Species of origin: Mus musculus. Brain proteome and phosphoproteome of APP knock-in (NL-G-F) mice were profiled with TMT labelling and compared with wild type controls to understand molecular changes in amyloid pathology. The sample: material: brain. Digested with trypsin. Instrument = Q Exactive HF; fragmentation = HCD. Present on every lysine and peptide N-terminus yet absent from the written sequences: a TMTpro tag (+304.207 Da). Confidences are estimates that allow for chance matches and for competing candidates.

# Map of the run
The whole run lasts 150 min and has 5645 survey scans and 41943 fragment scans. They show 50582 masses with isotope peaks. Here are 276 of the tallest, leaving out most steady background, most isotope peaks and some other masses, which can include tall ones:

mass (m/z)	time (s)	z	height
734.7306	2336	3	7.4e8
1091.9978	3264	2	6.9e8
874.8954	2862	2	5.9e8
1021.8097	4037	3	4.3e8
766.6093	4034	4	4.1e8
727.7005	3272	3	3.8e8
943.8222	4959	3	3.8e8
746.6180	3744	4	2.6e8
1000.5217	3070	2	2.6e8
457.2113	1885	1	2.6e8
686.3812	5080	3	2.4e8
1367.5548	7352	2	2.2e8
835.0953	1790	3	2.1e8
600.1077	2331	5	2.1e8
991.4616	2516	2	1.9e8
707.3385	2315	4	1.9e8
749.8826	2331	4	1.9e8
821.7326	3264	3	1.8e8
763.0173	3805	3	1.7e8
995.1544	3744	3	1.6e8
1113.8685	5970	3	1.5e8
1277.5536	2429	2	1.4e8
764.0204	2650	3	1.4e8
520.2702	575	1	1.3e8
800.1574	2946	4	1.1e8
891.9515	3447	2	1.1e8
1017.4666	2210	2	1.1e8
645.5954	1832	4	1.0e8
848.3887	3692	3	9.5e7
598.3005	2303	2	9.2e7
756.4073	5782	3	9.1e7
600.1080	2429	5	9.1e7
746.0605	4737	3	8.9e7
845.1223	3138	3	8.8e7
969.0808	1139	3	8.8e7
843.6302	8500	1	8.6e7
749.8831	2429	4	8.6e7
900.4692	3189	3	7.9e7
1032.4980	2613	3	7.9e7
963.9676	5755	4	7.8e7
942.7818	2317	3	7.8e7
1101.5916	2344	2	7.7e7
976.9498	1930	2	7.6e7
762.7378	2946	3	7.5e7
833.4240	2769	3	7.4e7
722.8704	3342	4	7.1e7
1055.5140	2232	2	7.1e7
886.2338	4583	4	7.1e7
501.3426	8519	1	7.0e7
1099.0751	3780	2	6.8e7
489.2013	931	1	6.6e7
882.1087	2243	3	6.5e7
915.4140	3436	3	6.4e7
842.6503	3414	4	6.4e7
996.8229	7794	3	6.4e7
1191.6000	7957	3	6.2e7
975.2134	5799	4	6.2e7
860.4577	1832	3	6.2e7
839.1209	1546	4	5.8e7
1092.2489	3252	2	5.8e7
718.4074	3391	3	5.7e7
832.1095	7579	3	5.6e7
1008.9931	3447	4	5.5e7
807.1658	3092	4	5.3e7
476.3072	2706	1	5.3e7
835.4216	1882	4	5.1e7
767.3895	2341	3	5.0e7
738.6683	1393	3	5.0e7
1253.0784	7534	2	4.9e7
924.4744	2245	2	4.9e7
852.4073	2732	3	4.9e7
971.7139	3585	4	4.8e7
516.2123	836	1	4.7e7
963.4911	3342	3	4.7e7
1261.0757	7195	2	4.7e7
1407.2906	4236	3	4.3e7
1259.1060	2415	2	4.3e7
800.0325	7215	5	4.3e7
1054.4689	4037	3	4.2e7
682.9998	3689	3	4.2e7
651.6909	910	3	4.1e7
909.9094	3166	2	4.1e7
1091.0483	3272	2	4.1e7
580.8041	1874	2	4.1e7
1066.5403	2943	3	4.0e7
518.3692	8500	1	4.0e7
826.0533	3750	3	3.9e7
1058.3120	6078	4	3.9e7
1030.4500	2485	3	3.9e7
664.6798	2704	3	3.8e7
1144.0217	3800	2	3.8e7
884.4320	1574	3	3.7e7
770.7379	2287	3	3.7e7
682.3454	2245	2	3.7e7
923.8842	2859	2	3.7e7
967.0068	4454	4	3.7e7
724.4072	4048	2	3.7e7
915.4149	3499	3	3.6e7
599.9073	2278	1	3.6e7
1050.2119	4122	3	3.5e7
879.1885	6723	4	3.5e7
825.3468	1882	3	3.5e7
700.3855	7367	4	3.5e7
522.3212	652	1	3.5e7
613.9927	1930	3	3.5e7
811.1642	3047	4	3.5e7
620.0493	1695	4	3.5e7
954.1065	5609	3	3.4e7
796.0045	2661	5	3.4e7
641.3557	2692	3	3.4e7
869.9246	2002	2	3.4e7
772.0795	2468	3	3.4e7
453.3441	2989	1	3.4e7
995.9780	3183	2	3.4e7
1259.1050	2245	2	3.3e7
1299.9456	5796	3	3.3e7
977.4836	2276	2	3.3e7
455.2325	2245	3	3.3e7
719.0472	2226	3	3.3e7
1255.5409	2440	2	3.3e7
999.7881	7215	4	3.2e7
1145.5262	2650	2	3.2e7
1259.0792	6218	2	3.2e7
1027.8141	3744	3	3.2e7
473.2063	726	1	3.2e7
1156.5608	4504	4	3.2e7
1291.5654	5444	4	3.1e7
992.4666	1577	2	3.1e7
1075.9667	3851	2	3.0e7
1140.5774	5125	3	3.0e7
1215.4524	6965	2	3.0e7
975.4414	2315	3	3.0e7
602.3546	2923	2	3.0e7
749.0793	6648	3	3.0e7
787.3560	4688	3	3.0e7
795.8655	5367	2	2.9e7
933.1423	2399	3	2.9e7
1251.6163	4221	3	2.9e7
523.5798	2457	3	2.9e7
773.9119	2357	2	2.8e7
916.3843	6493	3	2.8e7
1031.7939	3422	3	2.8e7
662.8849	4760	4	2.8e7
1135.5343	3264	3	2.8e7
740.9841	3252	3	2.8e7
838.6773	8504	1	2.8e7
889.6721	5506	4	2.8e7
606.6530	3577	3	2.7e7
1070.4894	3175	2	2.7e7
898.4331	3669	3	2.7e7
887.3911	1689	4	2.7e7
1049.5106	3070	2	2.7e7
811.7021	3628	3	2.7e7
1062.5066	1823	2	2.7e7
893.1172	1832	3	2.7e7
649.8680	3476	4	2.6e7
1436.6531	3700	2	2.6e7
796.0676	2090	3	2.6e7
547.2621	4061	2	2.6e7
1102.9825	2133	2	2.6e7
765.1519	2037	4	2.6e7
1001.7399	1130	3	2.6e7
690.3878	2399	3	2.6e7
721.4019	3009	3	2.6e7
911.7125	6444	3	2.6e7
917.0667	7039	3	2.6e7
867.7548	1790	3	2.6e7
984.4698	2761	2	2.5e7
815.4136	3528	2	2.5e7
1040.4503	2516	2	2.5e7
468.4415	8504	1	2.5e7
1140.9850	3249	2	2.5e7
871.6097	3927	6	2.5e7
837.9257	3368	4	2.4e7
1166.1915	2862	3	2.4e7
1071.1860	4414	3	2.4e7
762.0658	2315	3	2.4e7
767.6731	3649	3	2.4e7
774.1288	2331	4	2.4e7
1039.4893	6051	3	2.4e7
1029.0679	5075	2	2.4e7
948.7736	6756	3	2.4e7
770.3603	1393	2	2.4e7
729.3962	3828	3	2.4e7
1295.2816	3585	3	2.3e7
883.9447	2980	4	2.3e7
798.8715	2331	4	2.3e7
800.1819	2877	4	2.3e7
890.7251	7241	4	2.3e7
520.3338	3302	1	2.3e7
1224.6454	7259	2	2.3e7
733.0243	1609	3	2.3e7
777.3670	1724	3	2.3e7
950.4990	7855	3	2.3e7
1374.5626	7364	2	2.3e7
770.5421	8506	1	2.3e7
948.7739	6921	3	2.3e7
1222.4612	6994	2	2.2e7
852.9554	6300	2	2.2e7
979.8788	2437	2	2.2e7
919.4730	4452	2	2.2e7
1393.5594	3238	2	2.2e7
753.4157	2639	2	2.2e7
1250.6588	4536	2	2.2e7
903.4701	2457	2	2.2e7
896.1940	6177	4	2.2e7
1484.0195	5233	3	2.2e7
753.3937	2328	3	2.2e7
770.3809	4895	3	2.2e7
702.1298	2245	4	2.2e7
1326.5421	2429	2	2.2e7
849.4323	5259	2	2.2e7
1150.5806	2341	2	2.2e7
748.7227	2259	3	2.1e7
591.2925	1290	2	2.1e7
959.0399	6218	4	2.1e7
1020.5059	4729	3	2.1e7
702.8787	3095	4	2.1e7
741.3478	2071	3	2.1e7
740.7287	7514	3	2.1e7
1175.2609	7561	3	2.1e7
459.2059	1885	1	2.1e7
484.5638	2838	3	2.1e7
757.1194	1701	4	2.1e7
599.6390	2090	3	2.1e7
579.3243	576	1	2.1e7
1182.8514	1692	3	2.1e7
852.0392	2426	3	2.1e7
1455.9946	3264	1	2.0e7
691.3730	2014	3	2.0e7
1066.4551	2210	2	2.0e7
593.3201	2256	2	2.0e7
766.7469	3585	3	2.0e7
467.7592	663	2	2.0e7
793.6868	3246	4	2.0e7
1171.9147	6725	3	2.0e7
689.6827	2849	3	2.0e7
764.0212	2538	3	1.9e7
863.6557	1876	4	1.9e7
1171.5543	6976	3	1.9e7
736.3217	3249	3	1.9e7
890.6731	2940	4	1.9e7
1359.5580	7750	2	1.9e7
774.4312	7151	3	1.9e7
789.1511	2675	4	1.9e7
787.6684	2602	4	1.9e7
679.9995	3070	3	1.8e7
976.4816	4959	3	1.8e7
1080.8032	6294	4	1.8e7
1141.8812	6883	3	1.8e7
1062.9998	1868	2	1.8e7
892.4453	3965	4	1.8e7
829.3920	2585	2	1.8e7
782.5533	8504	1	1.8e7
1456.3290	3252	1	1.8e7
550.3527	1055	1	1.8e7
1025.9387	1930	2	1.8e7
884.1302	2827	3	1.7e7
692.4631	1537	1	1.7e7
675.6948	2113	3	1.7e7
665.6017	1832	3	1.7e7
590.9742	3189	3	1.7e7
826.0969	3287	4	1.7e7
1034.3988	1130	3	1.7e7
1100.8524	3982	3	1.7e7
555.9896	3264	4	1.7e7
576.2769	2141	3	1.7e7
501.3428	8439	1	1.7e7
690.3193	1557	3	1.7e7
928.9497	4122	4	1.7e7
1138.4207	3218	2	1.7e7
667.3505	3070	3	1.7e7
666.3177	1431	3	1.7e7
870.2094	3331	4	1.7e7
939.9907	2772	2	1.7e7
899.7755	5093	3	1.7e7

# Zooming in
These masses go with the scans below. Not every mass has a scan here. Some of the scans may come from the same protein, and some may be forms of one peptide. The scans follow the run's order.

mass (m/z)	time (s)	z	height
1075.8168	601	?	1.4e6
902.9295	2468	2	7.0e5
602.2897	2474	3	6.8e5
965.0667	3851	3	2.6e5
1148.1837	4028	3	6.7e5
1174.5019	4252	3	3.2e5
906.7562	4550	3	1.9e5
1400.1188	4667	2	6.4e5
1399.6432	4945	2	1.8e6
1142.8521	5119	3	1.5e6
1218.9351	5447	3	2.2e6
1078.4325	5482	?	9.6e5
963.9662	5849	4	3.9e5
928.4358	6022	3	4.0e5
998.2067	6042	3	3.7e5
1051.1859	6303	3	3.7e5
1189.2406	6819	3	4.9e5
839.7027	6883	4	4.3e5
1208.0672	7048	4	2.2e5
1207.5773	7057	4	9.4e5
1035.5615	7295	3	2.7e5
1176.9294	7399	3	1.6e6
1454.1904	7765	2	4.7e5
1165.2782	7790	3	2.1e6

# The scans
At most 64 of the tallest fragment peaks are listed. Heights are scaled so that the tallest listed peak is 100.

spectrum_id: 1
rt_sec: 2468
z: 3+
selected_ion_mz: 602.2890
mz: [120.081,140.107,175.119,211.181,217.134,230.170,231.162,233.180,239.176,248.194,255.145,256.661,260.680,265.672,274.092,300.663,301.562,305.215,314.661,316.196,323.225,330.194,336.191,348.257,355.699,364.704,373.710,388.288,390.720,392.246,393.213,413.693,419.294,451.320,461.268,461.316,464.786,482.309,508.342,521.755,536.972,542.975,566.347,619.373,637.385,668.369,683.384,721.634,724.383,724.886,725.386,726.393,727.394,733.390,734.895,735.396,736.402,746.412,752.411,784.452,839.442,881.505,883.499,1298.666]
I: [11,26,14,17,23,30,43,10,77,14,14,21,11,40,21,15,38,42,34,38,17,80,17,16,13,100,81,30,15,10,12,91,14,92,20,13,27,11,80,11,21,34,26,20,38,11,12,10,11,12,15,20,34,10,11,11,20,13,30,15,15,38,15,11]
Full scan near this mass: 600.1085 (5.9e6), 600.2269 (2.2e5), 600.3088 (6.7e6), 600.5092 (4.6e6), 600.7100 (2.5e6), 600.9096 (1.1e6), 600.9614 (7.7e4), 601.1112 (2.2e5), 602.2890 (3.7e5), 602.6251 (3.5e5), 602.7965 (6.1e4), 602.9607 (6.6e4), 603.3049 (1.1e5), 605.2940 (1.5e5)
Candidates:
- RS[Phospho]ES[Phospho]PFEGK [firm]
Protein: Microtubule-associated protein 1B (Map1b, P14873)
Peak assignments:
  120.081 F immonium
  231.162 b(1)++
  265.672 b(2)-H3PO4++
  305.215 cleaved tag
  314.661 b(2)++
  330.194 b(3)-H3PO4++
  413.693 b(4)-H3PO4++
  451.320 y(1)
  461.316 b(1)
  508.342 y(2)
  619.373 y(3)-H2O
  637.385 y(3)
  784.452 y(4)
  881.505 y(5)

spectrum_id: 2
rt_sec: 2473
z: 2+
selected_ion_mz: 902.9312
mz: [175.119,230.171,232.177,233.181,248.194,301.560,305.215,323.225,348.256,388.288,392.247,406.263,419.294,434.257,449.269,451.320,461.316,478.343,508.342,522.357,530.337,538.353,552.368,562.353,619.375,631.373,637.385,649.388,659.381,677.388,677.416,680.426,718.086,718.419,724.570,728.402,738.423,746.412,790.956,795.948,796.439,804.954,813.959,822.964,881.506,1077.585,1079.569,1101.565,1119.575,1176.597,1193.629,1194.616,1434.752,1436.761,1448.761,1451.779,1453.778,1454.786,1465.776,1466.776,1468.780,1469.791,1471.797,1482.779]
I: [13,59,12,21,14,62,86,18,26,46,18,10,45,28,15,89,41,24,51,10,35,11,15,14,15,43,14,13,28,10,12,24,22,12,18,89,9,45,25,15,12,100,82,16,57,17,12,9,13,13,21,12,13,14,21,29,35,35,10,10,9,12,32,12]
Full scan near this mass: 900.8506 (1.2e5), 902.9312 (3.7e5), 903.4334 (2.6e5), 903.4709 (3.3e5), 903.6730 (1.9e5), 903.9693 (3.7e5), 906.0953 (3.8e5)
The same neutral mass as scan 1, in a different charge state and at about the same time. The peaks in common include that scan's b(1), y(1), y(2), y(3) and y(5).
Candidates:
- RS[Phospho]ES[Phospho]PFEGK [firm]
Protein: Microtubule-associated protein 1B (Map1b, P14873)
Peak assignments:
  305.215 cleaved tag
  451.320 y(1)
  461.316 b(1)
  508.342 y(2)
  530.337 b(2)-H3PO4
  619.375 y(3)-H2O
  637.385 y(3)
  659.381 b(3)-H3PO4
  881.506 y(5)
  1079.569 y(7)-H3PO4

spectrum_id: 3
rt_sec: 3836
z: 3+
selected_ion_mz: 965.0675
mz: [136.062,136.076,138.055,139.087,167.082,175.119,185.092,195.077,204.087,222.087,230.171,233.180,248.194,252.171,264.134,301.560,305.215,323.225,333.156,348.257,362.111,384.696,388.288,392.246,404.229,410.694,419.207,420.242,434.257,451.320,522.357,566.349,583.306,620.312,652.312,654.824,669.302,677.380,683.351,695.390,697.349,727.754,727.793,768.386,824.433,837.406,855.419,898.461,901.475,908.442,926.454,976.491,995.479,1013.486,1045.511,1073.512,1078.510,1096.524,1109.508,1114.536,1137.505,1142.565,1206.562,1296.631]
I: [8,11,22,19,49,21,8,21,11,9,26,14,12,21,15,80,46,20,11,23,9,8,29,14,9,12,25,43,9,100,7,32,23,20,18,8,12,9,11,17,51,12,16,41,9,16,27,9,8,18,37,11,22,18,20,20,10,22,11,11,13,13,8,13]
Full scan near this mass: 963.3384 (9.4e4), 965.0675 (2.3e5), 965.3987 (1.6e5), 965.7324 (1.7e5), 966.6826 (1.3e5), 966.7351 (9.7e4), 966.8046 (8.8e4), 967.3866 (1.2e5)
Candidates:
- DYNASASTIS[Phospho]PPS[Phospho]S[Phospho]M[Oxidation]EEDK [good]
Protein: Microtubule-associated protein 1B (Map1b, P14873)
Peak assignments:
  136.076 Y immonium
  305.215 cleaved tag
  362.111 int(S[Phospho]PP)
  392.246 a(1)
  420.242 b(1)
  451.320 y(1)
  566.349 y(2)
  583.306 b(2)
  677.380 y(3)-H2O
  695.390 y(3)
  697.349 b(3)
  768.386 b(4)
  824.433 y(4)
  837.406 b(5)-H2O
  855.419 b(5)
  898.461 a(6)
  908.442 b(6)-H2O
  926.454 b(6)
  995.479 b(7)-H2O
  1013.486 b(7)
  1096.524 b(8)-H2O
  1114.536 b(8)
  1296.631 b(10)-H3PO4

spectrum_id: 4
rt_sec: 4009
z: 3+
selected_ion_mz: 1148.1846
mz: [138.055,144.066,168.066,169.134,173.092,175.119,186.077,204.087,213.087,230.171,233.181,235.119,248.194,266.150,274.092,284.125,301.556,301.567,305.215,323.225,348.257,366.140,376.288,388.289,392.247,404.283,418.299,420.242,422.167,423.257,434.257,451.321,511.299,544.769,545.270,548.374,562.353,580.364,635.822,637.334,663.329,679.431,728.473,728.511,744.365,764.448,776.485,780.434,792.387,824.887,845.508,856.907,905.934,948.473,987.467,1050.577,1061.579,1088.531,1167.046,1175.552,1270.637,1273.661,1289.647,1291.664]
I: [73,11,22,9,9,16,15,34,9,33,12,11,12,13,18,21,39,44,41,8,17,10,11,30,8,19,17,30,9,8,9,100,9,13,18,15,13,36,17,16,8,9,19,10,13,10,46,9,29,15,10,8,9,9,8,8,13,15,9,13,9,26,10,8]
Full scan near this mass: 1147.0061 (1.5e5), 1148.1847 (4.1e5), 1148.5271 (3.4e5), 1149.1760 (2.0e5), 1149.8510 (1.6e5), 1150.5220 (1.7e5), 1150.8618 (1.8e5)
Candidates:
- DENERAS[Phospho]LSPM[Oxidation]DEPVPDSES[Phospho]PVEK at M+1 [fair]
- DENERASLS[Phospho]PM[Oxidation]DEPVPDSES[Phospho]PVEK at M+1 [speculative]
Protein: Microtubule-associated protein 1B (Map1b, P14873)
Peak assignments (top candidate):
  305.215 cleaved tag
  392.247 a(1)
  420.242 b(1)
  423.257 y(5)-H3PO4++
  451.321 y(1)
  544.769 b(7)-H3PO4++
  545.270 b(7)-H3PO4++ M+1
  562.353 y(2)-H2O
  580.364 y(2)
  637.334 y(9)-H3PO4++
  663.329 b(3)
  679.431 y(3)
  776.485 y(4)
  845.508 y(5)-H3PO4
  948.473 b(5)
  1061.579 y(7)-H3PO4
  1088.531 b(7)-H3PO4
  1273.661 y(9)-H3PO4

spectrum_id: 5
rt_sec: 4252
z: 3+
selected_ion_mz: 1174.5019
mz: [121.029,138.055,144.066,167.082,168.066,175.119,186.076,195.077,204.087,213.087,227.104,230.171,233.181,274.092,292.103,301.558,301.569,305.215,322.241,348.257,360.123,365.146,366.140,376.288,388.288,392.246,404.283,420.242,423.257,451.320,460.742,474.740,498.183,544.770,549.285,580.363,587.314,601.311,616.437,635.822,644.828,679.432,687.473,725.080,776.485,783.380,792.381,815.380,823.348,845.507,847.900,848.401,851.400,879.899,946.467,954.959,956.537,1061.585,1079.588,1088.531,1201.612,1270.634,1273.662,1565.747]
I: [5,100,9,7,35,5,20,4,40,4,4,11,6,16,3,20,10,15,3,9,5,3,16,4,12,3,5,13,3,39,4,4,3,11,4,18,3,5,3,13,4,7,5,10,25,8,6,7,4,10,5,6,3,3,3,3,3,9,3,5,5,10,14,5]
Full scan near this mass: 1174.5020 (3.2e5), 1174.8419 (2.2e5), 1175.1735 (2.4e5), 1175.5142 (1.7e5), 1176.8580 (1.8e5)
Candidates:
- DENERAS[Phospho]LS[Phospho]PM[Oxidation]DEPVPDSES[Phospho]PVEK [firm]
Protein: Microtubule-associated protein 1B (Map1b, P14873)
Peak assignments:
  305.215 cleaved tag
  360.123 int(PM[Oxidation]D)
  392.246 a(1)
  420.242 b(1)
  423.257 y(5)-H3PO4++
  451.320 y(1)
  474.740 b(5)++
  544.770 b(7)-H3PO4++
  549.285 b(2)
  580.363 y(2)
  601.311 b(8)-H3PO4++
  679.432 y(3)
  776.485 y(4)
  845.507 y(5)-H3PO4
  1061.585 y(7)-H3PO4
  1088.531 b(7)-H3PO4
  1201.612 b(8)-H3PO4
  1273.662 y(9)-H3PO4

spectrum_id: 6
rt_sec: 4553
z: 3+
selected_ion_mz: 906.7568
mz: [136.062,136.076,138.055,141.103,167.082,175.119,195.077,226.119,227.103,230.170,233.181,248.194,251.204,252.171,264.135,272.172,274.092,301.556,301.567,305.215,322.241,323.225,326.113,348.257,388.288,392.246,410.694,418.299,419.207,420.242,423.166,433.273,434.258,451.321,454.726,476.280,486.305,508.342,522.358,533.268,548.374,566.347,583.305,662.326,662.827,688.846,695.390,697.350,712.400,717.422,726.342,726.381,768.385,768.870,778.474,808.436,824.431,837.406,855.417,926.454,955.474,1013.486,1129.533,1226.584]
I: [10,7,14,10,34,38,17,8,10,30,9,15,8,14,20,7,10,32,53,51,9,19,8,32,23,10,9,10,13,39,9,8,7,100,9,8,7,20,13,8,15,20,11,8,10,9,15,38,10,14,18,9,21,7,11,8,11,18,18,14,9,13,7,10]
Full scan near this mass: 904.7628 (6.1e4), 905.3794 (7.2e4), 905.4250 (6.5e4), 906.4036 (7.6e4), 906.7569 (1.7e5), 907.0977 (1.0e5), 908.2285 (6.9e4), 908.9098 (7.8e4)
Candidates:
- DYNASASTIS[Phospho]PPSSMEEDK at M+1 [fair]
- DYNASAST[Phospho]ISPPSSMEEDK at M+1 [speculative]
Protein: Microtubule-associated protein 1B (Map1b, P14873)
Peak assignments (top candidate):
  136.076 Y immonium
  305.215 cleaved tag
  392.246 a(1)
  420.242 b(1)
  451.321 y(1)
  566.347 y(2)
  583.305 b(2)
  662.326 y(9)++
  662.827 y(9)++ M+1
  695.390 y(3)
  697.350 b(3)
  768.385 b(4)
  824.431 y(4)
  837.406 b(5)-H2O
  855.417 b(5)
  926.454 b(6)
  955.474 y(5)
  1013.486 b(7)
  1129.533 y(7)
  1226.584 y(8)

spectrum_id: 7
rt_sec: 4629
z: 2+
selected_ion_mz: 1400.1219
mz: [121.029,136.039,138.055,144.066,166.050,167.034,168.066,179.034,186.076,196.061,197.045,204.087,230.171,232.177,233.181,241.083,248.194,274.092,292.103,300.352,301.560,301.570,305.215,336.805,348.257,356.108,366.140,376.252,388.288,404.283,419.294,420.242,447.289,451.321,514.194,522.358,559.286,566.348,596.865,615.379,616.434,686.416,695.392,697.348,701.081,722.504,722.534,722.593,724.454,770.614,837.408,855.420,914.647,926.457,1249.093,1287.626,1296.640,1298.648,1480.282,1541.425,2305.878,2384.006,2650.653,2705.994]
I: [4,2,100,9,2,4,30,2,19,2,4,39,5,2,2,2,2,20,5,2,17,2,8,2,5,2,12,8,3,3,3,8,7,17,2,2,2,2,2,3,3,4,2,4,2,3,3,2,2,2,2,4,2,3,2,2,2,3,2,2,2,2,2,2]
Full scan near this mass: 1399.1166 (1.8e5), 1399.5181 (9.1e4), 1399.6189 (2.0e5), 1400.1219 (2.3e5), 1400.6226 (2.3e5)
Candidates:
- DYNASASTIS[Phospho]PPSS[Phospho]MEEDK at M+2 [speculative]
- DYNASASTIS[Phospho]PPS[Phospho]SMEEDK at M+2 [speculative]
- DYNASAS[Phospho]TISPPSS[Phospho]MEEDK at M+2 [speculative]
- DYNASAS[Phospho]TISPPS[Phospho]SMEEDK at M+2 [speculative]
Protein: Microtubule-associated protein 1B (Map1b, P14873), if the peptide is right
Peak assignments (top candidate):
  305.215 cleaved tag
  420.242 b(1)
  451.321 y(1)
  566.348 y(2)
  695.392 y(3)
  697.348 b(3)
  837.408 b(5)-H2O
  855.420 b(5)
  926.457 b(6)
  1296.640 b(10)-H3PO4

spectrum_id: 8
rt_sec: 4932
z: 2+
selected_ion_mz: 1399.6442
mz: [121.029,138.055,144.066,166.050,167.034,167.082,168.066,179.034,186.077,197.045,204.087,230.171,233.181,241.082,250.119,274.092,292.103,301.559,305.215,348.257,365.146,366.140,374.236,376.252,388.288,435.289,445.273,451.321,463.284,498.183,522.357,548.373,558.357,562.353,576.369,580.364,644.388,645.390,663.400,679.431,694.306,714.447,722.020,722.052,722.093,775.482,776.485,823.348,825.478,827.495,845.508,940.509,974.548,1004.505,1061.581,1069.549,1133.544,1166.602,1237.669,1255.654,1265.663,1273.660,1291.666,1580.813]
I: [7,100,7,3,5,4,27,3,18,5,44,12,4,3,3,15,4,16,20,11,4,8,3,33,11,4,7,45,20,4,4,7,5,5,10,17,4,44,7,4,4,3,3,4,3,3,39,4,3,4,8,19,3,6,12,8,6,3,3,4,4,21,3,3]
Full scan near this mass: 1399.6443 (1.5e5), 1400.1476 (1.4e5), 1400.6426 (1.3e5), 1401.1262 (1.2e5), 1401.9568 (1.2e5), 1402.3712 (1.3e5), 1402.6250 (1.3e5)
Relative to scan 5, this peptide measures about 723.21 Da lighter. Recurring here: scan 5's y(1), y(2), y(3) and y(4).
Candidates:
- ASLS[Phospho]PM[Oxidation]DEPVPDSES[Phospho]PVEK [good]
Protein: Microtubule-associated protein 1B (Map1b, P14873)
Peak assignments:
  305.215 cleaved tag
  348.257 a(1)
  376.252 b(1)
  435.289 a(2)
  445.273 b(2)-H2O
  451.321 y(1)
  463.284 b(2)
  548.373 a(3)
  558.357 b(3)-H2O
  562.353 y(2)-H2O
  576.369 b(3)
  580.364 y(2)
  645.390 b(4)-H3PO4
  679.431 y(3)
  776.485 y(4)
  845.508 y(5)-H3PO4
  974.548 y(6)-H3PO4
  1004.505 b(7)-H3PO4
  1061.581 y(7)-H3PO4
  1133.544 b(8)-H3PO4
  1273.660 y(9)-H3PO4

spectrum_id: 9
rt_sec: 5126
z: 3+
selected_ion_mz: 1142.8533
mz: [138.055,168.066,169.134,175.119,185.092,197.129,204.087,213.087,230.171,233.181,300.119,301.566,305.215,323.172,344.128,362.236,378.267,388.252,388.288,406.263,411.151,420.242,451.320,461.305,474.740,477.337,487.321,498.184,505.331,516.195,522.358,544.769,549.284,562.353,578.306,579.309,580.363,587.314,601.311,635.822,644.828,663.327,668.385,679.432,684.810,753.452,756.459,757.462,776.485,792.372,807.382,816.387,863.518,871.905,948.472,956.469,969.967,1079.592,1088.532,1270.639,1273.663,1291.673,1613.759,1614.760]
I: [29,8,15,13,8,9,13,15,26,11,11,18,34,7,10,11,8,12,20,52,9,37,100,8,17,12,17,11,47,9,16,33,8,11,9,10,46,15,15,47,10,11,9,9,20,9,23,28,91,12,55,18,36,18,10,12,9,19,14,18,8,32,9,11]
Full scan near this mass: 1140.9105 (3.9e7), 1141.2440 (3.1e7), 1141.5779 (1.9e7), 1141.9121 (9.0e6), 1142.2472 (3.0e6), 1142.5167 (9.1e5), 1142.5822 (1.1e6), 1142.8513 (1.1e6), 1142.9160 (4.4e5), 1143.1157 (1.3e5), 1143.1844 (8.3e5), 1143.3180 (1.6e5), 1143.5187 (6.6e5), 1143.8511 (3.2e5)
Candidates:
- DENERAS[Phospho]LS[Phospho]PMDEPVPDSESPVEK at M+1 [firm]
Protein: Microtubule-associated protein 1B (Map1b, P14873)
Peak assignments:
  169.134 int(PV-CO)
  185.092 int(SP)
  197.129 int(PV)
  213.087 int(PD)
  300.119 int(PDS)
  305.215 cleaved tag
  344.128 int(PMD)
  420.242 b(1)
  451.320 y(1)
  474.740 b(5)++
  516.195 int(PDSES)
  544.769 b(7)-H3PO4++
  549.284 b(2)
  562.353 y(2)-H2O
  580.363 y(2)
  601.311 b(8)-H3PO4++
  663.327 b(3)
  679.432 y(3)
  684.810 b(9)-H3PO4++
  776.485 y(4)
  792.372 b(4)
  863.518 y(5)
  948.472 b(5)
  1079.592 y(7)
  1088.532 b(7)-H3PO4
  1273.663 y(9)-H2O
  1291.673 y(9)

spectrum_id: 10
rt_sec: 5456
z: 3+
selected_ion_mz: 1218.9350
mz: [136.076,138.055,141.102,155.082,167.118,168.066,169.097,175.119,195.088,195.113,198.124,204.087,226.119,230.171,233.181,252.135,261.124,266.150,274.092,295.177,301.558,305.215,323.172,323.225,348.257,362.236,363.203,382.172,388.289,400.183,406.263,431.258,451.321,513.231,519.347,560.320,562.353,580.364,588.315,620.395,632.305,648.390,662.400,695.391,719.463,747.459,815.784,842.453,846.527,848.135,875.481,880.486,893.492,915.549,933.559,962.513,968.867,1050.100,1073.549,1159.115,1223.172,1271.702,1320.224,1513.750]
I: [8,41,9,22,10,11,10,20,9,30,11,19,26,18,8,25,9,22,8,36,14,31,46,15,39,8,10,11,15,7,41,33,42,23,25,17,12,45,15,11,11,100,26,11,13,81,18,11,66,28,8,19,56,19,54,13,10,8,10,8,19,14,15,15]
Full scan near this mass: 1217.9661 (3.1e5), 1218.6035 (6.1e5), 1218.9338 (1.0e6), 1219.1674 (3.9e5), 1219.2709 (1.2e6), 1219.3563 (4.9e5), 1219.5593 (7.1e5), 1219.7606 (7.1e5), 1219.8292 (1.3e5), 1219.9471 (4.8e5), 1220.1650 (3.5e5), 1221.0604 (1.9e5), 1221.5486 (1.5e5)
Candidates:
- TLEVVSPSQSVTGSAGHTPYYQS[Phospho]PTDEK at M+1 [good]
Protein: Microtubule-associated protein 1B (Map1b, P14873)
Peak assignments:
  136.076 Y immonium
  195.088 int(GH)
  261.124 int(PY)
  305.215 cleaved tag
  400.183 int(SPSQ)
  406.263 b(1)
  451.321 y(1)
  519.347 b(2)
  562.353 y(2)-H2O
  580.364 y(2)
  620.395 a(3)
  648.390 b(3)
  695.391 y(3)
  719.463 a(4)
  747.459 b(4)
  846.527 b(5)
  875.481 y(5)-H2O
  893.492 y(5)
  915.549 b(6)-H2O
  933.559 b(6)
  962.513 y(6)-H3PO4
  1513.750 y(10)-H3PO4

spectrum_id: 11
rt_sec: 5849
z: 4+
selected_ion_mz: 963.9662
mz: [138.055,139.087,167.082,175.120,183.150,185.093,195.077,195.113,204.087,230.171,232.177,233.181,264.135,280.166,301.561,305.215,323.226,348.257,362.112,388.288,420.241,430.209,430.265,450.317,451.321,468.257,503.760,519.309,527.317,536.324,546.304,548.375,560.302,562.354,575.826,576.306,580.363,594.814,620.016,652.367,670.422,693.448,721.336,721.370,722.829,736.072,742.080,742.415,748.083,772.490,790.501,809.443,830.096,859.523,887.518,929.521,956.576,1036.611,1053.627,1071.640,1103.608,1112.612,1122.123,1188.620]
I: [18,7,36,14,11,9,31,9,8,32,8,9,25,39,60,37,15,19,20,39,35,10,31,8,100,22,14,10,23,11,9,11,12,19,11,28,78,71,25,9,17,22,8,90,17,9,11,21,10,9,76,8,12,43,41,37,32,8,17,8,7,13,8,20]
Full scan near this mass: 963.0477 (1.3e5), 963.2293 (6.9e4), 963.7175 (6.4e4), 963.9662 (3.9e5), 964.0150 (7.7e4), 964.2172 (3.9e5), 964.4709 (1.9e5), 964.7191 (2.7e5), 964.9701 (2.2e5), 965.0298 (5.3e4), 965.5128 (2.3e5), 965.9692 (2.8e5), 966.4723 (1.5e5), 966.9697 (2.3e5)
Candidates:
- DVSDERLS[Phospho]PAKSPSLS[Phospho]PS[Phospho]PPS[Phospho]PIEK [speculative]
- DVSDERLS[Phospho]PAKS[Phospho]PSLSPS[Phospho]PPS[Phospho]PIEK [speculative]
- DVSDERLS[Phospho]PAKS[Phospho]PSLS[Phospho]PSPPS[Phospho]PIEK [speculative]
- DVSDERLS[Phospho]PAKSPS[Phospho]LSPS[Phospho]PPS[Phospho]PIEK [speculative]
Protein: Microtubule-associated protein 1B (Map1b, P14873)
Peak assignments (top candidate):
  167.082 int(SP-H2O)
  185.093 int(SP)
  195.113 int(PP)
  305.215 cleaved tag
  362.112 int(PS[Phospho]P)
  420.241 b(1)
  430.265 y(5)-H3PO4++
  451.321 y(1)
  503.760 b(6)++
  519.309 b(2)
  527.317 y(7)-H3PO4++
  560.302 b(7)++
  562.354 y(2)-H2O
  576.306 y(7)++
  580.363 y(2)
  594.814 b(8)-H3PO4++
  693.448 y(3)
  721.370 b(4)
  772.490 y(4)-H2O
  790.501 y(4)
  859.523 y(5)-H3PO4
  956.576 y(6)-H3PO4
  1053.627 y(7)-H3PO4
  1188.620 b(8)-H3PO4

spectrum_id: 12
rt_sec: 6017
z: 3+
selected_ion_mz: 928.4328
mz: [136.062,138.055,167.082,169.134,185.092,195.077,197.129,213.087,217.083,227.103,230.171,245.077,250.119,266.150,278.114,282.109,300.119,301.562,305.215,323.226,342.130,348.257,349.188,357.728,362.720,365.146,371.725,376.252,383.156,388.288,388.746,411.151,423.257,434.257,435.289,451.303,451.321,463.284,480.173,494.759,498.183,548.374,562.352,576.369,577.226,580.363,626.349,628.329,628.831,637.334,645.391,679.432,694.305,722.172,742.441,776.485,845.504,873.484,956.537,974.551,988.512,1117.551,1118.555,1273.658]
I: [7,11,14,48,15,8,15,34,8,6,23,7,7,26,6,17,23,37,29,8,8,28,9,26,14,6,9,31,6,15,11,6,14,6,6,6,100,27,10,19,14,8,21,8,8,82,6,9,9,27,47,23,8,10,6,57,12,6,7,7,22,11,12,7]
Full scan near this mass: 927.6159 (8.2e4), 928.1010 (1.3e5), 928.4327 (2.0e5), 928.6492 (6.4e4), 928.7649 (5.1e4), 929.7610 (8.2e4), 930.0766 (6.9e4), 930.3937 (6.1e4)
Candidates:
- ASLS[Phospho]PMDEPVPDSES[Phospho]PVEK at M+1 [firm]
Protein: Microtubule-associated protein 1B (Map1b, P14873)
Peak assignments:
  169.134 int(PV-CO)
  185.092 int(PD-CO)
  197.129 int(PV)
  213.087 int(PD)
  217.083 int(SE)
  227.103 int(EP)
  245.077 int(DE)
  282.109 int(PDS-H2O)
  300.119 int(PDS)
  305.215 cleaved tag
  342.130 int(DEP)
  348.257 a(1)
  376.252 b(1)
  388.746 y(4)++
  423.257 y(5)-H3PO4++
  435.289 a(2)
  451.321 y(1)
  463.284 b(2)
  548.374 a(3)
  562.352 y(2)-H2O
  576.369 b(3)
  580.363 y(2)
  637.334 y(9)-H3PO4++
  645.391 b(4)-H3PO4
  679.432 y(3)
  742.441 b(5)-H3PO4
  776.485 y(4)
  845.504 y(5)-H3PO4
  873.484 b(6)-H3PO4
  974.551 y(6)-H3PO4
  988.512 b(7)-H3PO4
  1117.551 b(8)-H3PO4
  1118.555 b(8)-H3PO4 M+1
  1273.658 y(9)-H3PO4

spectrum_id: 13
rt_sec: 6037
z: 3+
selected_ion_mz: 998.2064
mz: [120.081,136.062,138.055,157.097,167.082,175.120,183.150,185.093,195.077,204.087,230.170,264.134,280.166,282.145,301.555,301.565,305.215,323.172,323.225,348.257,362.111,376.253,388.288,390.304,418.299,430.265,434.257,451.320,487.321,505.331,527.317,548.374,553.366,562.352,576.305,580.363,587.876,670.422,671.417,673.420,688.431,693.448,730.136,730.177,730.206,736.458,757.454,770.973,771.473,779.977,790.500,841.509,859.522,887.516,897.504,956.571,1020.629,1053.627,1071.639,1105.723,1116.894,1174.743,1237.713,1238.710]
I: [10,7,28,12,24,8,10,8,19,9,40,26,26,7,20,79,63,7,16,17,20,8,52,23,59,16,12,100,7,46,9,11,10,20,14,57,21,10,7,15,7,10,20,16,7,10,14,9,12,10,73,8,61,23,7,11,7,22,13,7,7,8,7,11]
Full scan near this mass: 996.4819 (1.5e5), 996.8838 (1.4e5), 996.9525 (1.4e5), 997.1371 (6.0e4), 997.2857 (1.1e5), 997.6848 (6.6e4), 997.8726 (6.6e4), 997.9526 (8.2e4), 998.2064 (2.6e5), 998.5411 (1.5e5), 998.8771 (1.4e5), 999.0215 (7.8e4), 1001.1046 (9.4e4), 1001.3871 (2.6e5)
Candidates:
- LSPAKS[Phospho]PSLSPSPPS[Phospho]PIEK at M+1 [good]
Protein: Microtubule-associated protein 1B (Map1b, P14873)
Peak assignments:
  157.097 int(SP-CO)
  167.082 int(SP-H2O)
  185.093 int(SP)
  264.134 int(PSP-H2O)
  282.145 int(PSP)
  305.215 cleaved tag
  362.111 int(PPS[Phospho])
  390.304 a(1)
  418.299 b(1)
  430.265 y(5)-H3PO4++
  451.320 y(1)
  487.321 b(2)-H2O
  505.331 b(2)
  527.317 y(7)-H3PO4++
  553.366 b(5)++
  562.352 y(2)-H2O
  576.305 y(7)++
  580.363 y(2)
  587.876 b(6)-H3PO4++
  673.420 b(4)
  688.431 int(SPAK)
  693.448 y(3)
  736.458 b(9)-H3PO4++
  779.977 b(10)-H3PO4++
  790.500 y(4)
  859.522 y(5)-H3PO4
  956.571 y(6)-H3PO4
  1053.627 y(7)-H3PO4
  1105.723 b(5)
  1174.743 b(6)-H3PO4
  1237.713 y(9)-H3PO4
  1238.710 y(9)-H3PO4 M+1

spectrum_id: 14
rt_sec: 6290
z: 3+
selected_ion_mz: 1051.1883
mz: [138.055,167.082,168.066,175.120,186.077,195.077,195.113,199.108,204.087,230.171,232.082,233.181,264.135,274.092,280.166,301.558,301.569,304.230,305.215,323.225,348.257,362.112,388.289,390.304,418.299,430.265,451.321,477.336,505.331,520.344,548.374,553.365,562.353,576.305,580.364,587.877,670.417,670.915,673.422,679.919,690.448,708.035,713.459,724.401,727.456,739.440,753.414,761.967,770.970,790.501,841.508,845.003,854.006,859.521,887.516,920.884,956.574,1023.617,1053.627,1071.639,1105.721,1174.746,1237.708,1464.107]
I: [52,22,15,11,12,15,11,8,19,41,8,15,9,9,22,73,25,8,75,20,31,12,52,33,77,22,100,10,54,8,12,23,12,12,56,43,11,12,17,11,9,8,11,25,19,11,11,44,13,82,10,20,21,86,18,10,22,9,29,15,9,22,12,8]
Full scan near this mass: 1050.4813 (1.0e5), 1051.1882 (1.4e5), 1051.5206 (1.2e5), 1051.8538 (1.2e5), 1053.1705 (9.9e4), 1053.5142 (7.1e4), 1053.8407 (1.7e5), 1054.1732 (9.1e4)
Candidates:
- LSPAKS[Phospho]PSLS[Phospho]PS[Phospho]PPS[Phospho]PIEK [fair]
- LSPAKS[Phospho]PS[Phospho]LS[Phospho]PSPPS[Phospho]PIEK [speculative]
Protein: Microtubule-associated protein 1B (Map1b, P14873)
Peak assignments (top candidate):
  195.113 int(PP)
  305.215 cleaved tag
  362.112 int(PS[Phospho]P)
  390.304 a(1)
  418.299 b(1)
  430.265 y(5)-H3PO4++
  451.321 y(1)
  477.336 a(2)
  505.331 b(2)
  553.365 b(5)++
  562.353 y(2)-H2O
  576.305 y(7)++
  580.364 y(2)
  587.877 b(6)-H3PO4++
  673.422 b(4)
  679.919 b(8)-H3PO4++
  790.501 y(4)
  859.521 y(5)-H3PO4
  956.574 y(6)-H3PO4
  1053.627 y(7)-H3PO4
  1105.721 b(5)
  1174.746 b(6)-H3PO4

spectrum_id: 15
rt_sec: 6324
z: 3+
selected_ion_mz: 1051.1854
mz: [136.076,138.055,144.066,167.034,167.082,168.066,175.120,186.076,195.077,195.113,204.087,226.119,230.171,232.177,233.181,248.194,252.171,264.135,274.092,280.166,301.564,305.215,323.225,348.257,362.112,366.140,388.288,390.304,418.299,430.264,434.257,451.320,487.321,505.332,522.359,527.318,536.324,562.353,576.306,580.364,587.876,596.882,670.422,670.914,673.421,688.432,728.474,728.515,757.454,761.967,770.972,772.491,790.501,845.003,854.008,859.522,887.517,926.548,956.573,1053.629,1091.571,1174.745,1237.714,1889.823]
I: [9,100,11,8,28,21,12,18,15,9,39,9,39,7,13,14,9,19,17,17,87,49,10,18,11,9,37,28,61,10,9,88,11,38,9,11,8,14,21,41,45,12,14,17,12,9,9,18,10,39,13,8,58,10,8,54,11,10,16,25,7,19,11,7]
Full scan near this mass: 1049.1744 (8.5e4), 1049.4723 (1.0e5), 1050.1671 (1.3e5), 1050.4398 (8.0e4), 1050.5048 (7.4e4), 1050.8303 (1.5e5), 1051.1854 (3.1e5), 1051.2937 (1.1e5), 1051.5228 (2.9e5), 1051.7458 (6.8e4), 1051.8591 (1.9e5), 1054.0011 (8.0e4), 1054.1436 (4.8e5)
Candidates:
- LSPAKS[Phospho]PS[Phospho]LS[Phospho]PSPPS[Phospho]PIEK [tentative]
- LSPAKS[Phospho]PSLS[Phospho]PS[Phospho]PPS[Phospho]PIEK [speculative]
- LSPAKS[Phospho]PS[Phospho]LSPS[Phospho]PPS[Phospho]PIEK [speculative]
Protein: Microtubule-associated protein 1B (Map1b, P14873)
Peak assignments (top candidate):
  195.113 int(PP)
  305.215 cleaved tag
  362.112 int(PPS[Phospho])
  390.304 a(1)
  418.299 b(1)
  430.264 y(5)-H3PO4++
  451.320 y(1)
  487.321 b(2)-H2O
  505.332 b(2)
  527.318 y(7)-H3PO4++
  562.353 y(2)-H2O
  576.306 y(7)++
  580.364 y(2)
  587.876 b(6)-H3PO4++
  673.421 b(4)
  688.432 int(SPAK)
  772.491 y(4)-H2O
  790.501 y(4)
  859.522 y(5)-H3PO4
  956.573 y(6)-H3PO4
  1053.629 y(7)-H3PO4
  1174.745 b(6)-H3PO4
  1237.714 y(9)-H3PO4

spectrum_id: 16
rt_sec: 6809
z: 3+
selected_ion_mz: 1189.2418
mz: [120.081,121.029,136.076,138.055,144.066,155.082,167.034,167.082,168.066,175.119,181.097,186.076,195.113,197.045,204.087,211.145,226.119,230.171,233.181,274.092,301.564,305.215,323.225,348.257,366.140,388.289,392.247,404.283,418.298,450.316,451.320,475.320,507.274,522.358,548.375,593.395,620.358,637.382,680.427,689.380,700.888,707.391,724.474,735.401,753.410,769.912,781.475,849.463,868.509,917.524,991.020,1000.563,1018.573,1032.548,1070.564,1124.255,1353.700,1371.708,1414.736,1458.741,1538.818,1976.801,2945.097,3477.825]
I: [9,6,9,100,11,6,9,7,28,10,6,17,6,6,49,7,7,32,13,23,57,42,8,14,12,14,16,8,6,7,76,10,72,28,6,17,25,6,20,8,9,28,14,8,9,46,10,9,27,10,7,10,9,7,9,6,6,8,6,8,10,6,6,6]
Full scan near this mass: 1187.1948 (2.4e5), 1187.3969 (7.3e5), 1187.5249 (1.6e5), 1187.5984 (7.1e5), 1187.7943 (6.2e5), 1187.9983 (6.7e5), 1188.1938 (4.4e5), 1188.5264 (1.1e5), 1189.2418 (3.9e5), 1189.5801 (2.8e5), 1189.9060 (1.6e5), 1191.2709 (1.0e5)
Candidates:
- SDISPLTPRES[Phospho]S[Phospho]PLYSPGFSDSTSAAK [fair]
- SDISPLTPRES[Phospho]SPLY[Phospho]SPGFSDSTSAAK [speculative]
- SDISPLTPRES[Phospho]SPLYS[Phospho]PGFSDSTSAAK [speculative]
Protein: Microtubule-associated protein 1B (Map1b, P14873)
Peak assignments (top candidate):
  120.081 F immonium
  136.076 Y immonium
  305.215 cleaved tag
  392.247 b(1)
  451.320 y(1)
  507.274 b(2)
  522.358 y(2)
  593.395 y(3)
  620.358 b(3)
  680.427 y(4)
  689.380 b(4)-H2O
  700.888 b(10)++
  707.391 b(4)
  735.401 b(11)-H3PO4++
  781.475 y(5)
  868.509 y(6)
  917.524 b(6)
  1000.563 b(7)-H2O
  1018.573 b(7)
  1070.564 y(8)
  1353.700 y(11)-H2O
  1371.708 y(11)
  1458.741 y(12)

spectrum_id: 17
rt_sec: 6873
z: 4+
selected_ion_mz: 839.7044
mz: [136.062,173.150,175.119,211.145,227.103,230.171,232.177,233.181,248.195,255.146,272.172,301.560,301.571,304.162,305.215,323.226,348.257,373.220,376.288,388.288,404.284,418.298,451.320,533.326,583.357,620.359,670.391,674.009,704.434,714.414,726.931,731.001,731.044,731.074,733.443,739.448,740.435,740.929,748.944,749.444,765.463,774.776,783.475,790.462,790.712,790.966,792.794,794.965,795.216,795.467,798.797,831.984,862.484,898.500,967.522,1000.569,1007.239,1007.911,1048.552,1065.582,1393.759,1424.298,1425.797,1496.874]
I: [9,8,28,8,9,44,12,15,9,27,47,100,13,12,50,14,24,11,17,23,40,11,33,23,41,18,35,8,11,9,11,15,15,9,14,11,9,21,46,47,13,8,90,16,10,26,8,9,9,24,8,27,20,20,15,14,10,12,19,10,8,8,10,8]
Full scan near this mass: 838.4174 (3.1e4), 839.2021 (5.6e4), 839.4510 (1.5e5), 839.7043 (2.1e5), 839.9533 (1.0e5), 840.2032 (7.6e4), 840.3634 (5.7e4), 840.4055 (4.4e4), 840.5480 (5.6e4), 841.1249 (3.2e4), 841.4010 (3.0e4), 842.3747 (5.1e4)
Candidates:
- VQSLEGEKLS[Phospho]PKS[Phospho]DISPLTPR at M+2 [good]
- VQS[Phospho]LEGEKLSPKS[Phospho]DISPLTPR at M+2 [speculative]
Protein: Microtubule-associated protein 1B (Map1b, P14873)
Peak assignments (top candidate):
  175.119 y(1)
  255.146 y(2)-NH3
  272.172 y(2)
  305.215 cleaved tag
  373.220 y(3)
  376.288 a(1)
  404.284 b(1)
  583.357 y(5)
  670.391 y(6)
  740.435 b(8)++
  748.944 y(11)-H3PO4++
  749.444 y(11)-H3PO4++ M+1
  765.463 y(7)-H2O
  783.475 y(7)
  898.500 y(8)
  967.522 y(9)-H3PO4
  1496.874 y(11)-H3PO4

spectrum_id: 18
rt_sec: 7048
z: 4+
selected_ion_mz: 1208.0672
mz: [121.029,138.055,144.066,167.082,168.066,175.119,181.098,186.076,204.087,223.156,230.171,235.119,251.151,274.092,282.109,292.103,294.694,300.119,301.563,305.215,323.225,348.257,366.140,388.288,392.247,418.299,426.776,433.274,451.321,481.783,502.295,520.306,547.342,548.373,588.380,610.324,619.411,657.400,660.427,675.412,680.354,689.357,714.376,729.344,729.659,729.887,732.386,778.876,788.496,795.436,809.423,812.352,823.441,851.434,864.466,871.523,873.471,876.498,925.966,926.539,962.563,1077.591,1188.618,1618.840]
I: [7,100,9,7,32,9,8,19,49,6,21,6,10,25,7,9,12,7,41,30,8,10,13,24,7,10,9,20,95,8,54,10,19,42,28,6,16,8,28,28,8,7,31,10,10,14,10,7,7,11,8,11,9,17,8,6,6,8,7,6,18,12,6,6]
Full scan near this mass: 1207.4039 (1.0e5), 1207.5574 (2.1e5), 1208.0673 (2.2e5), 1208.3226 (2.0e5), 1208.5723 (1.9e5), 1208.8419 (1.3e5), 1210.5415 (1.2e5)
Candidates:
- QS[Phospho]PDHPTLGASVLHITENGPTEVDYS[Phospho]PSDIQDSSLSHK at M+2 [tentative]
- QS[Phospho]PDHPTLGAS[Phospho]VLHITENGPTEVDYSPSDIQDSSLSHK at M+2 [speculative]
- QS[Phospho]PDHPTLGASVLHITENGPTEVDY[Phospho]SPSDIQDSSLSHK at M+2 [speculative]
- QS[Phospho]PDHPTLGASVLHIT[Phospho]ENGPTEVDYSPSDIQDSSLSHK at M+2 [speculative]
Protein: Microtubule-associated protein 1B (Map1b, P14873), if the peptide is right
Peak assignments (top candidate):
  282.109 int(PSD-H2O)
  294.694 y(2)++
  300.119 int(PSD)
  305.215 cleaved tag
  433.274 b(1)
  451.321 y(1)
  481.783 y(6)++
  502.295 b(2)-H3PO4
  588.380 y(2)
  610.324 b(9)-H3PO4++
  657.400 y(3)-H2O
  675.412 y(3)
  680.354 b(16)+++
  689.357 b(11)-H3PO4++
  714.376 b(4)-H3PO4
  729.344 b(11)-H2O++
  778.876 b(12)-H2O++
  788.496 y(4)
  795.436 b(13)-H3PO4++
  809.423 y(12)++
  812.352 b(4)
  851.434 b(5)-H3PO4
  962.563 y(6)
  1077.591 y(7)
  1188.618 y(8)-NH3

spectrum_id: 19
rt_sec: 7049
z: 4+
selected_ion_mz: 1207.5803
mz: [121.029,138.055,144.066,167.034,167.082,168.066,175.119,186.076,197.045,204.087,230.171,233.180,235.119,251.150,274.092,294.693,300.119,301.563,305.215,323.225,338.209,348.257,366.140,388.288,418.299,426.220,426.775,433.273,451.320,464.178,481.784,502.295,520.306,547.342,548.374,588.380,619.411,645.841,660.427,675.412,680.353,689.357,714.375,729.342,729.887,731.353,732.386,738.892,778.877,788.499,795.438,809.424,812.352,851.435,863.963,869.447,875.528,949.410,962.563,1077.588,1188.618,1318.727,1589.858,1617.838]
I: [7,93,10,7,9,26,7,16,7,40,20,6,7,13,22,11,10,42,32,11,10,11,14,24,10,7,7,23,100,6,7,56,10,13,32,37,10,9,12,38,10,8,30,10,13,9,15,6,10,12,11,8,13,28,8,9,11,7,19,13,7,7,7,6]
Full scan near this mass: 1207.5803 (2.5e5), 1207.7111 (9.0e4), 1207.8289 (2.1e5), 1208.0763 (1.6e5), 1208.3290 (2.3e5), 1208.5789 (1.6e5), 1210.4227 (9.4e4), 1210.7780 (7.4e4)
Candidates:
- QS[Phospho]PDHPTLGASVLHITENGPTEVDYS[Phospho]PSDIQDSSLSHK [fair]
- QS[Phospho]PDHPTLGASVLHIT[Phospho]ENGPTEVDYSPSDIQDSSLSHK [speculative]
- QS[Phospho]PDHPTLGASVLHITENGPT[Phospho]EVDYSPSDIQDSSLSHK [speculative]
- QS[Phospho]PDHPTLGASVLHITENGPTEVDY[Phospho]SPSDIQDSSLSHK [speculative]
Protein: Microtubule-associated protein 1B (Map1b, P14873)
Peak assignments (top candidate):
  235.119 int(HP)
  251.150 int(LH)
  294.693 y(2)++
  300.119 int(PSD)
  305.215 cleaved tag
  338.209 y(3)++
  426.220 b(5)-H3PO4++
  433.273 b(1)
  451.320 y(1)
  481.784 y(6)++
  502.295 b(2)-H3PO4
  588.380 y(2)
  645.841 b(10)-H3PO4++
  675.412 y(3)
  680.353 b(16)+++
  689.357 b(11)-H3PO4++
  714.375 b(4)-H3PO4
  729.342 b(11)-H2O++
  738.892 b(12)-H3PO4++
  778.877 b(12)-H2O++
  788.499 y(4)
  795.438 b(13)-H3PO4++
  809.424 y(12)++
  812.352 b(4)
  851.435 b(5)-H3PO4
  863.963 b(14)-H3PO4++
  875.528 y(5)
  949.410 b(5)
  962.563 y(6)
  1077.588 y(7)
  1188.618 y(8)-NH3
  1318.727 y(9)
  1589.858 b(13)-H3PO4
  1617.838 y(12)

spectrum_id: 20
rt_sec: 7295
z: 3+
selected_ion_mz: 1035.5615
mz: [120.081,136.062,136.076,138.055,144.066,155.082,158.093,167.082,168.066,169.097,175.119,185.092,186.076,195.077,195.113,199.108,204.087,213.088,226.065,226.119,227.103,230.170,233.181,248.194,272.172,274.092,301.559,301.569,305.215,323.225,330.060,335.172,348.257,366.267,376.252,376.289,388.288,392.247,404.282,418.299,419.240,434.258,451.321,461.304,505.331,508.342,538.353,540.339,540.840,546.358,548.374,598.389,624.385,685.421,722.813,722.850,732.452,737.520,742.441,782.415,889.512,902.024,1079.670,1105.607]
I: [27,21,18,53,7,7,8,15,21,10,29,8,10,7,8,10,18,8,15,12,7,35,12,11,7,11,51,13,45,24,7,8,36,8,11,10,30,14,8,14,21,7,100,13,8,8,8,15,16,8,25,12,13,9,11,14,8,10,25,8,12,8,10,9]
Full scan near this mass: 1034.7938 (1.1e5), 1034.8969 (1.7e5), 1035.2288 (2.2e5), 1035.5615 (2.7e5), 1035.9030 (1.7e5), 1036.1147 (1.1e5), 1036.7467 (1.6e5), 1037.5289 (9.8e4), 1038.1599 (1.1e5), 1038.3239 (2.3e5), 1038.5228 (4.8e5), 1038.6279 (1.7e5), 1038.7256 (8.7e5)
Candidates:
- KLGGDVS[Phospho]PTQIDVSQFGSFK at M+2 [good]
Protein: Microtubule-associated protein 1B (Map1b, P14873)
Peak assignments:
  120.081 F immonium
  305.215 cleaved tag
  451.321 y(1)
  540.339 b(5)++
  540.840 b(5)++ M+1
  598.389 y(2)
  624.385 b(7)-H3PO4++
  685.421 y(3)
  737.520 b(1)
  742.441 y(4)
  889.512 y(5)
  1079.670 b(5)

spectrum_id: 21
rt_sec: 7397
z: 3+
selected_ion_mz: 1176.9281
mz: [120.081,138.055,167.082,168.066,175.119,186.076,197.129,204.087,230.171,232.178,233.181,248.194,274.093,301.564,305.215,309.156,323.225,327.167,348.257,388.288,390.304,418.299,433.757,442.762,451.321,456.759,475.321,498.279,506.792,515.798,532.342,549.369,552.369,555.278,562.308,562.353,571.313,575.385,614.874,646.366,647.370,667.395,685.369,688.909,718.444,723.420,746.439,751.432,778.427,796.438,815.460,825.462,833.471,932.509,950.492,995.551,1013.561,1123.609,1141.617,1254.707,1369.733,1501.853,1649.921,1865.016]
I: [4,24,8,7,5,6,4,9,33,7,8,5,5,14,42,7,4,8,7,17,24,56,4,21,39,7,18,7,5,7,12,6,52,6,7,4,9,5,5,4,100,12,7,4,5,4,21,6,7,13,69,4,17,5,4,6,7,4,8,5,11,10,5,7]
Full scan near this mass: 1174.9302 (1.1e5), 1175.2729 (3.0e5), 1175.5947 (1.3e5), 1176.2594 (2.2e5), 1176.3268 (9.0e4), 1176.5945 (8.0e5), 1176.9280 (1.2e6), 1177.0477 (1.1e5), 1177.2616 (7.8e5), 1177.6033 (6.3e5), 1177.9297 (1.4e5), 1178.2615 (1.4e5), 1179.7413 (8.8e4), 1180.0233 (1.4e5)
Candidates:
- LGGDVSPT[Phospho]QIDVSQFGS[Phospho]FKEDTK at M+1 [tentative]
- LGGDVS[Phospho]PTQIDVSQFGS[Phospho]FKEDTK at M+1 [speculative]
- LGGDVSPT[Phospho]QIDVS[Phospho]QFGSFKEDTK at M+1 [speculative]
- LGGDVS[Phospho]PTQIDVS[Phospho]QFGSFKEDTK at M+1 [speculative]
Protein: Microtubule-associated protein 1B (Map1b, P14873)
Peak assignments (top candidate):
  120.081 F immonium
  305.215 cleaved tag
  390.304 a(1)
  418.299 b(1)
  451.321 y(1)
  475.321 b(2)
  532.342 b(3)
  552.369 y(2)
  562.353 int(KE)
  614.874 y(5)++
  647.370 b(4)
  667.395 y(3)
  718.444 a(5)
  746.439 b(5)
  751.432 y(8)-H3PO4++
  778.427 y(4)-H2O
  796.438 y(4)
  815.460 b(6)-H2O
  833.471 b(6)
  932.509 y(11)-H3PO4++
  1013.561 b(8)-H3PO4
  1141.617 b(9)-H3PO4
  1254.707 b(10)-H3PO4
  1369.733 b(11)-H3PO4
  1501.853 y(8)-H3PO4

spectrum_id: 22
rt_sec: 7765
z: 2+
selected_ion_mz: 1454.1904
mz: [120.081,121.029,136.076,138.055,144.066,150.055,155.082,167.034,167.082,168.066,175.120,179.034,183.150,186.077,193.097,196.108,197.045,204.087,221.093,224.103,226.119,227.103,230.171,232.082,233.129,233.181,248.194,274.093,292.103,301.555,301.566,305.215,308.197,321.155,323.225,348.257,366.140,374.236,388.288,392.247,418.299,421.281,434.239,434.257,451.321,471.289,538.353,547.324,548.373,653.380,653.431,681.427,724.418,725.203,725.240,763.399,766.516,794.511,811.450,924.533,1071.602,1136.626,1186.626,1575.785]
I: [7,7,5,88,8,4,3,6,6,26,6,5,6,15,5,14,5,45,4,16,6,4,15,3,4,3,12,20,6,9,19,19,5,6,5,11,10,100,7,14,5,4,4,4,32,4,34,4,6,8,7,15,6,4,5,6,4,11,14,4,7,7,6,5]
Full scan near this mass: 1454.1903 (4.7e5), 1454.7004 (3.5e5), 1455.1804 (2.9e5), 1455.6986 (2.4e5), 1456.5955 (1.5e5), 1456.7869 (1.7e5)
Candidates:
- S[Phospho]PPLLGSES[Phospho]PYEDFLSADSK [fair]
- S[Phospho]PPLLGS[Phospho]ESPYEDFLSADSK [speculative]
Protein: Microtubule-associated protein 1B (Map1b, P14873)
Peak assignments (top candidate):
  120.081 F immonium
  136.076 Y immonium
  305.215 cleaved tag
  308.197 int(PPL)
  421.281 int(PPLL)
  451.321 y(1)
  471.289 b(2)-H3PO4
  538.353 y(2)
  653.380 y(3)
  681.427 b(4)-H3PO4
  724.418 y(4)
  794.511 b(5)-H3PO4
  811.450 y(5)
  924.533 y(6)
  1071.602 y(7)
  1186.626 y(8)
  1575.785 y(11)

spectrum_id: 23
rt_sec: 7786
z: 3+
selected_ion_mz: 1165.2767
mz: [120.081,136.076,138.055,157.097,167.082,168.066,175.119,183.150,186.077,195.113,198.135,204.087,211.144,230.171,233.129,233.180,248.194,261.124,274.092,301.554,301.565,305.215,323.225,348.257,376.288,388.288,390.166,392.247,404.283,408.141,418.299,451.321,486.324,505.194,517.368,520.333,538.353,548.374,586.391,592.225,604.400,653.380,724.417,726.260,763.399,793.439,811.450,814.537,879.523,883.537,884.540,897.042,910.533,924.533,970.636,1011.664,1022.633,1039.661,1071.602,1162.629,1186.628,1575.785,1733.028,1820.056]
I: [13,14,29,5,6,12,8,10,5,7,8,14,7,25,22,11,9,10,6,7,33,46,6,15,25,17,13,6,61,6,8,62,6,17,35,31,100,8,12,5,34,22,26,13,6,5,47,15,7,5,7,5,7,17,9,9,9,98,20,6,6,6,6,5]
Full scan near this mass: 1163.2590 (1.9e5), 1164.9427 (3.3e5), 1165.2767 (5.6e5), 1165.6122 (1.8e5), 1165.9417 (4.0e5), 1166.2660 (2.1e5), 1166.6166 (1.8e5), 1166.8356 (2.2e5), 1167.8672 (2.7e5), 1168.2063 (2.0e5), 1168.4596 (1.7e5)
Candidates:
- VLSPLRS[Phospho]PPLLGSESPYEDFLSADSK at M+1 [good]
Protein: Microtubule-associated protein 1B (Map1b, P14873)
Peak assignments:
  120.081 F immonium
  136.076 Y immonium
  183.150 int(PL-CO)
  195.113 int(PP)
  211.144 int(PL)
  233.129 int(PY-CO)
  261.124 int(PY)
  305.215 cleaved tag
  376.288 a(1)
  390.166 int(PYE)
  404.283 b(1)
  408.141 int(YED)
  451.321 y(1)
  505.194 int(PYED)
  517.368 b(2)
  538.353 y(2)
  586.391 b(3)-H2O
  604.400 b(3)
  653.380 y(3)
  724.417 y(4)
  793.439 y(5)-H2O
  811.450 y(5)
  814.537 b(5)
  910.533 b(15)-H3PO4++
  924.533 y(6)
  970.636 b(6)
  1039.661 b(7)-H3PO4
  1071.602 y(7)
  1162.629 b(19)-H3PO4++
  1186.628 y(8)
  1575.785 y(11)
  1733.028 b(14)-H3PO4
  1820.056 b(15)-H3PO4

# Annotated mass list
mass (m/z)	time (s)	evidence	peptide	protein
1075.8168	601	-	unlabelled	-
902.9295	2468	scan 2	RS[Phospho]ES[Phospho]PFEGK	Map1b
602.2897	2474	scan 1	RS[Phospho]ES[Phospho]PFEGK	Map1b
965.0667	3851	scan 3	DYNASASTIS[Phospho]PPS[Phospho]S[Phospho]M[Oxidation]EEDK	Map1b
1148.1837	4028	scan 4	DENERAS[Phospho]LSPM[Oxidation]DEPVPDSES[Phospho]PVEK at M+1 (site uncertain)	Map1b
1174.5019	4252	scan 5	DENERAS[Phospho]LS[Phospho]PM[Oxidation]DEPVPDSES[Phospho]PVEK	Map1b
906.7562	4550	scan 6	DYNASASTIS[Phospho]PPSSMEEDK at M+1 (site uncertain)	Map1b
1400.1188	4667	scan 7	DYNASASTIS[Phospho]PPSS[Phospho]MEEDK at M+2 (only a guess)	Map1b, if the peptide is right
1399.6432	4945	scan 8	ASLS[Phospho]PM[Oxidation]DEPVPDSES[Phospho]PVEK	Map1b
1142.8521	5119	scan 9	DENERAS[Phospho]LS[Phospho]PMDEPVPDSESPVEK at M+1	Map1b
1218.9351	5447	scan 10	TLEVVSPSQSVTGSAGHTPYYQS[Phospho]PTDEK at M+1	Map1b
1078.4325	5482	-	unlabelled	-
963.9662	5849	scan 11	DVSDERLS[Phospho]PAKSPSLS[Phospho]PS[Phospho]PPS[Phospho]PIEK (site uncertain)	Map1b
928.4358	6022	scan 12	ASLS[Phospho]PMDEPVPDSES[Phospho]PVEK at M+1	Map1b
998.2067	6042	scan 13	LSPAKS[Phospho]PSLSPSPPS[Phospho]PIEK at M+1	Map1b
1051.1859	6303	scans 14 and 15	LSPAKS[Phospho]PSLS[Phospho]PS[Phospho]PPS[Phospho]PIEK (site uncertain)	Map1b
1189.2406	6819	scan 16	SDISPLTPRES[Phospho]S[Phospho]PLYSPGFSDSTSAAK (site uncertain)	Map1b
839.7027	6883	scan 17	VQSLEGEKLS[Phospho]PKS[Phospho]DISPLTPR at M+2 (site uncertain)	Map1b
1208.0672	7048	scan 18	QS[Phospho]PDHPTLGASVLHITENGPTEVDYS[Phospho]PSDIQDSSLSHK at M+2 (only a guess)	Map1b, if the peptide is right
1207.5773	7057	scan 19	QS[Phospho]PDHPTLGASVLHITENGPTEVDYS[Phospho]PSDIQDSSLSHK (site uncertain)	Map1b
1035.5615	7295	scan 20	KLGGDVS[Phospho]PTQIDVSQFGSFK at M+2	Map1b
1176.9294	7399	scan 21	LGGDVSPT[Phospho]QIDVSQFGS[Phospho]FKEDTK at M+1 (site uncertain)	Map1b
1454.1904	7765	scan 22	S[Phospho]PPLLGSES[Phospho]PYEDFLSADSK (site uncertain)	Map1b
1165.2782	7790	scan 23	VLSPLRS[Phospho]PPLLGSESPYEDFLSADSK at M+1	Map1b

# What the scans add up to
- Scans 1, 2, 3, 4, 5, 6, 8, 9, 10, 11, 12, 13, 14, 15, 16, 17, 19, 20, 21, 22 and 23: 14 peptides of Microtubule-associated protein 1B (Map1b, P14873). These scans cover residues 1195-1213, 1240-1264, 1312-1339, 1365-1414, 1419-1427, 1491-1514, 1661-1698 and 1766-1804 of its 2464 residues. Scans 7 and 18 may belong here too.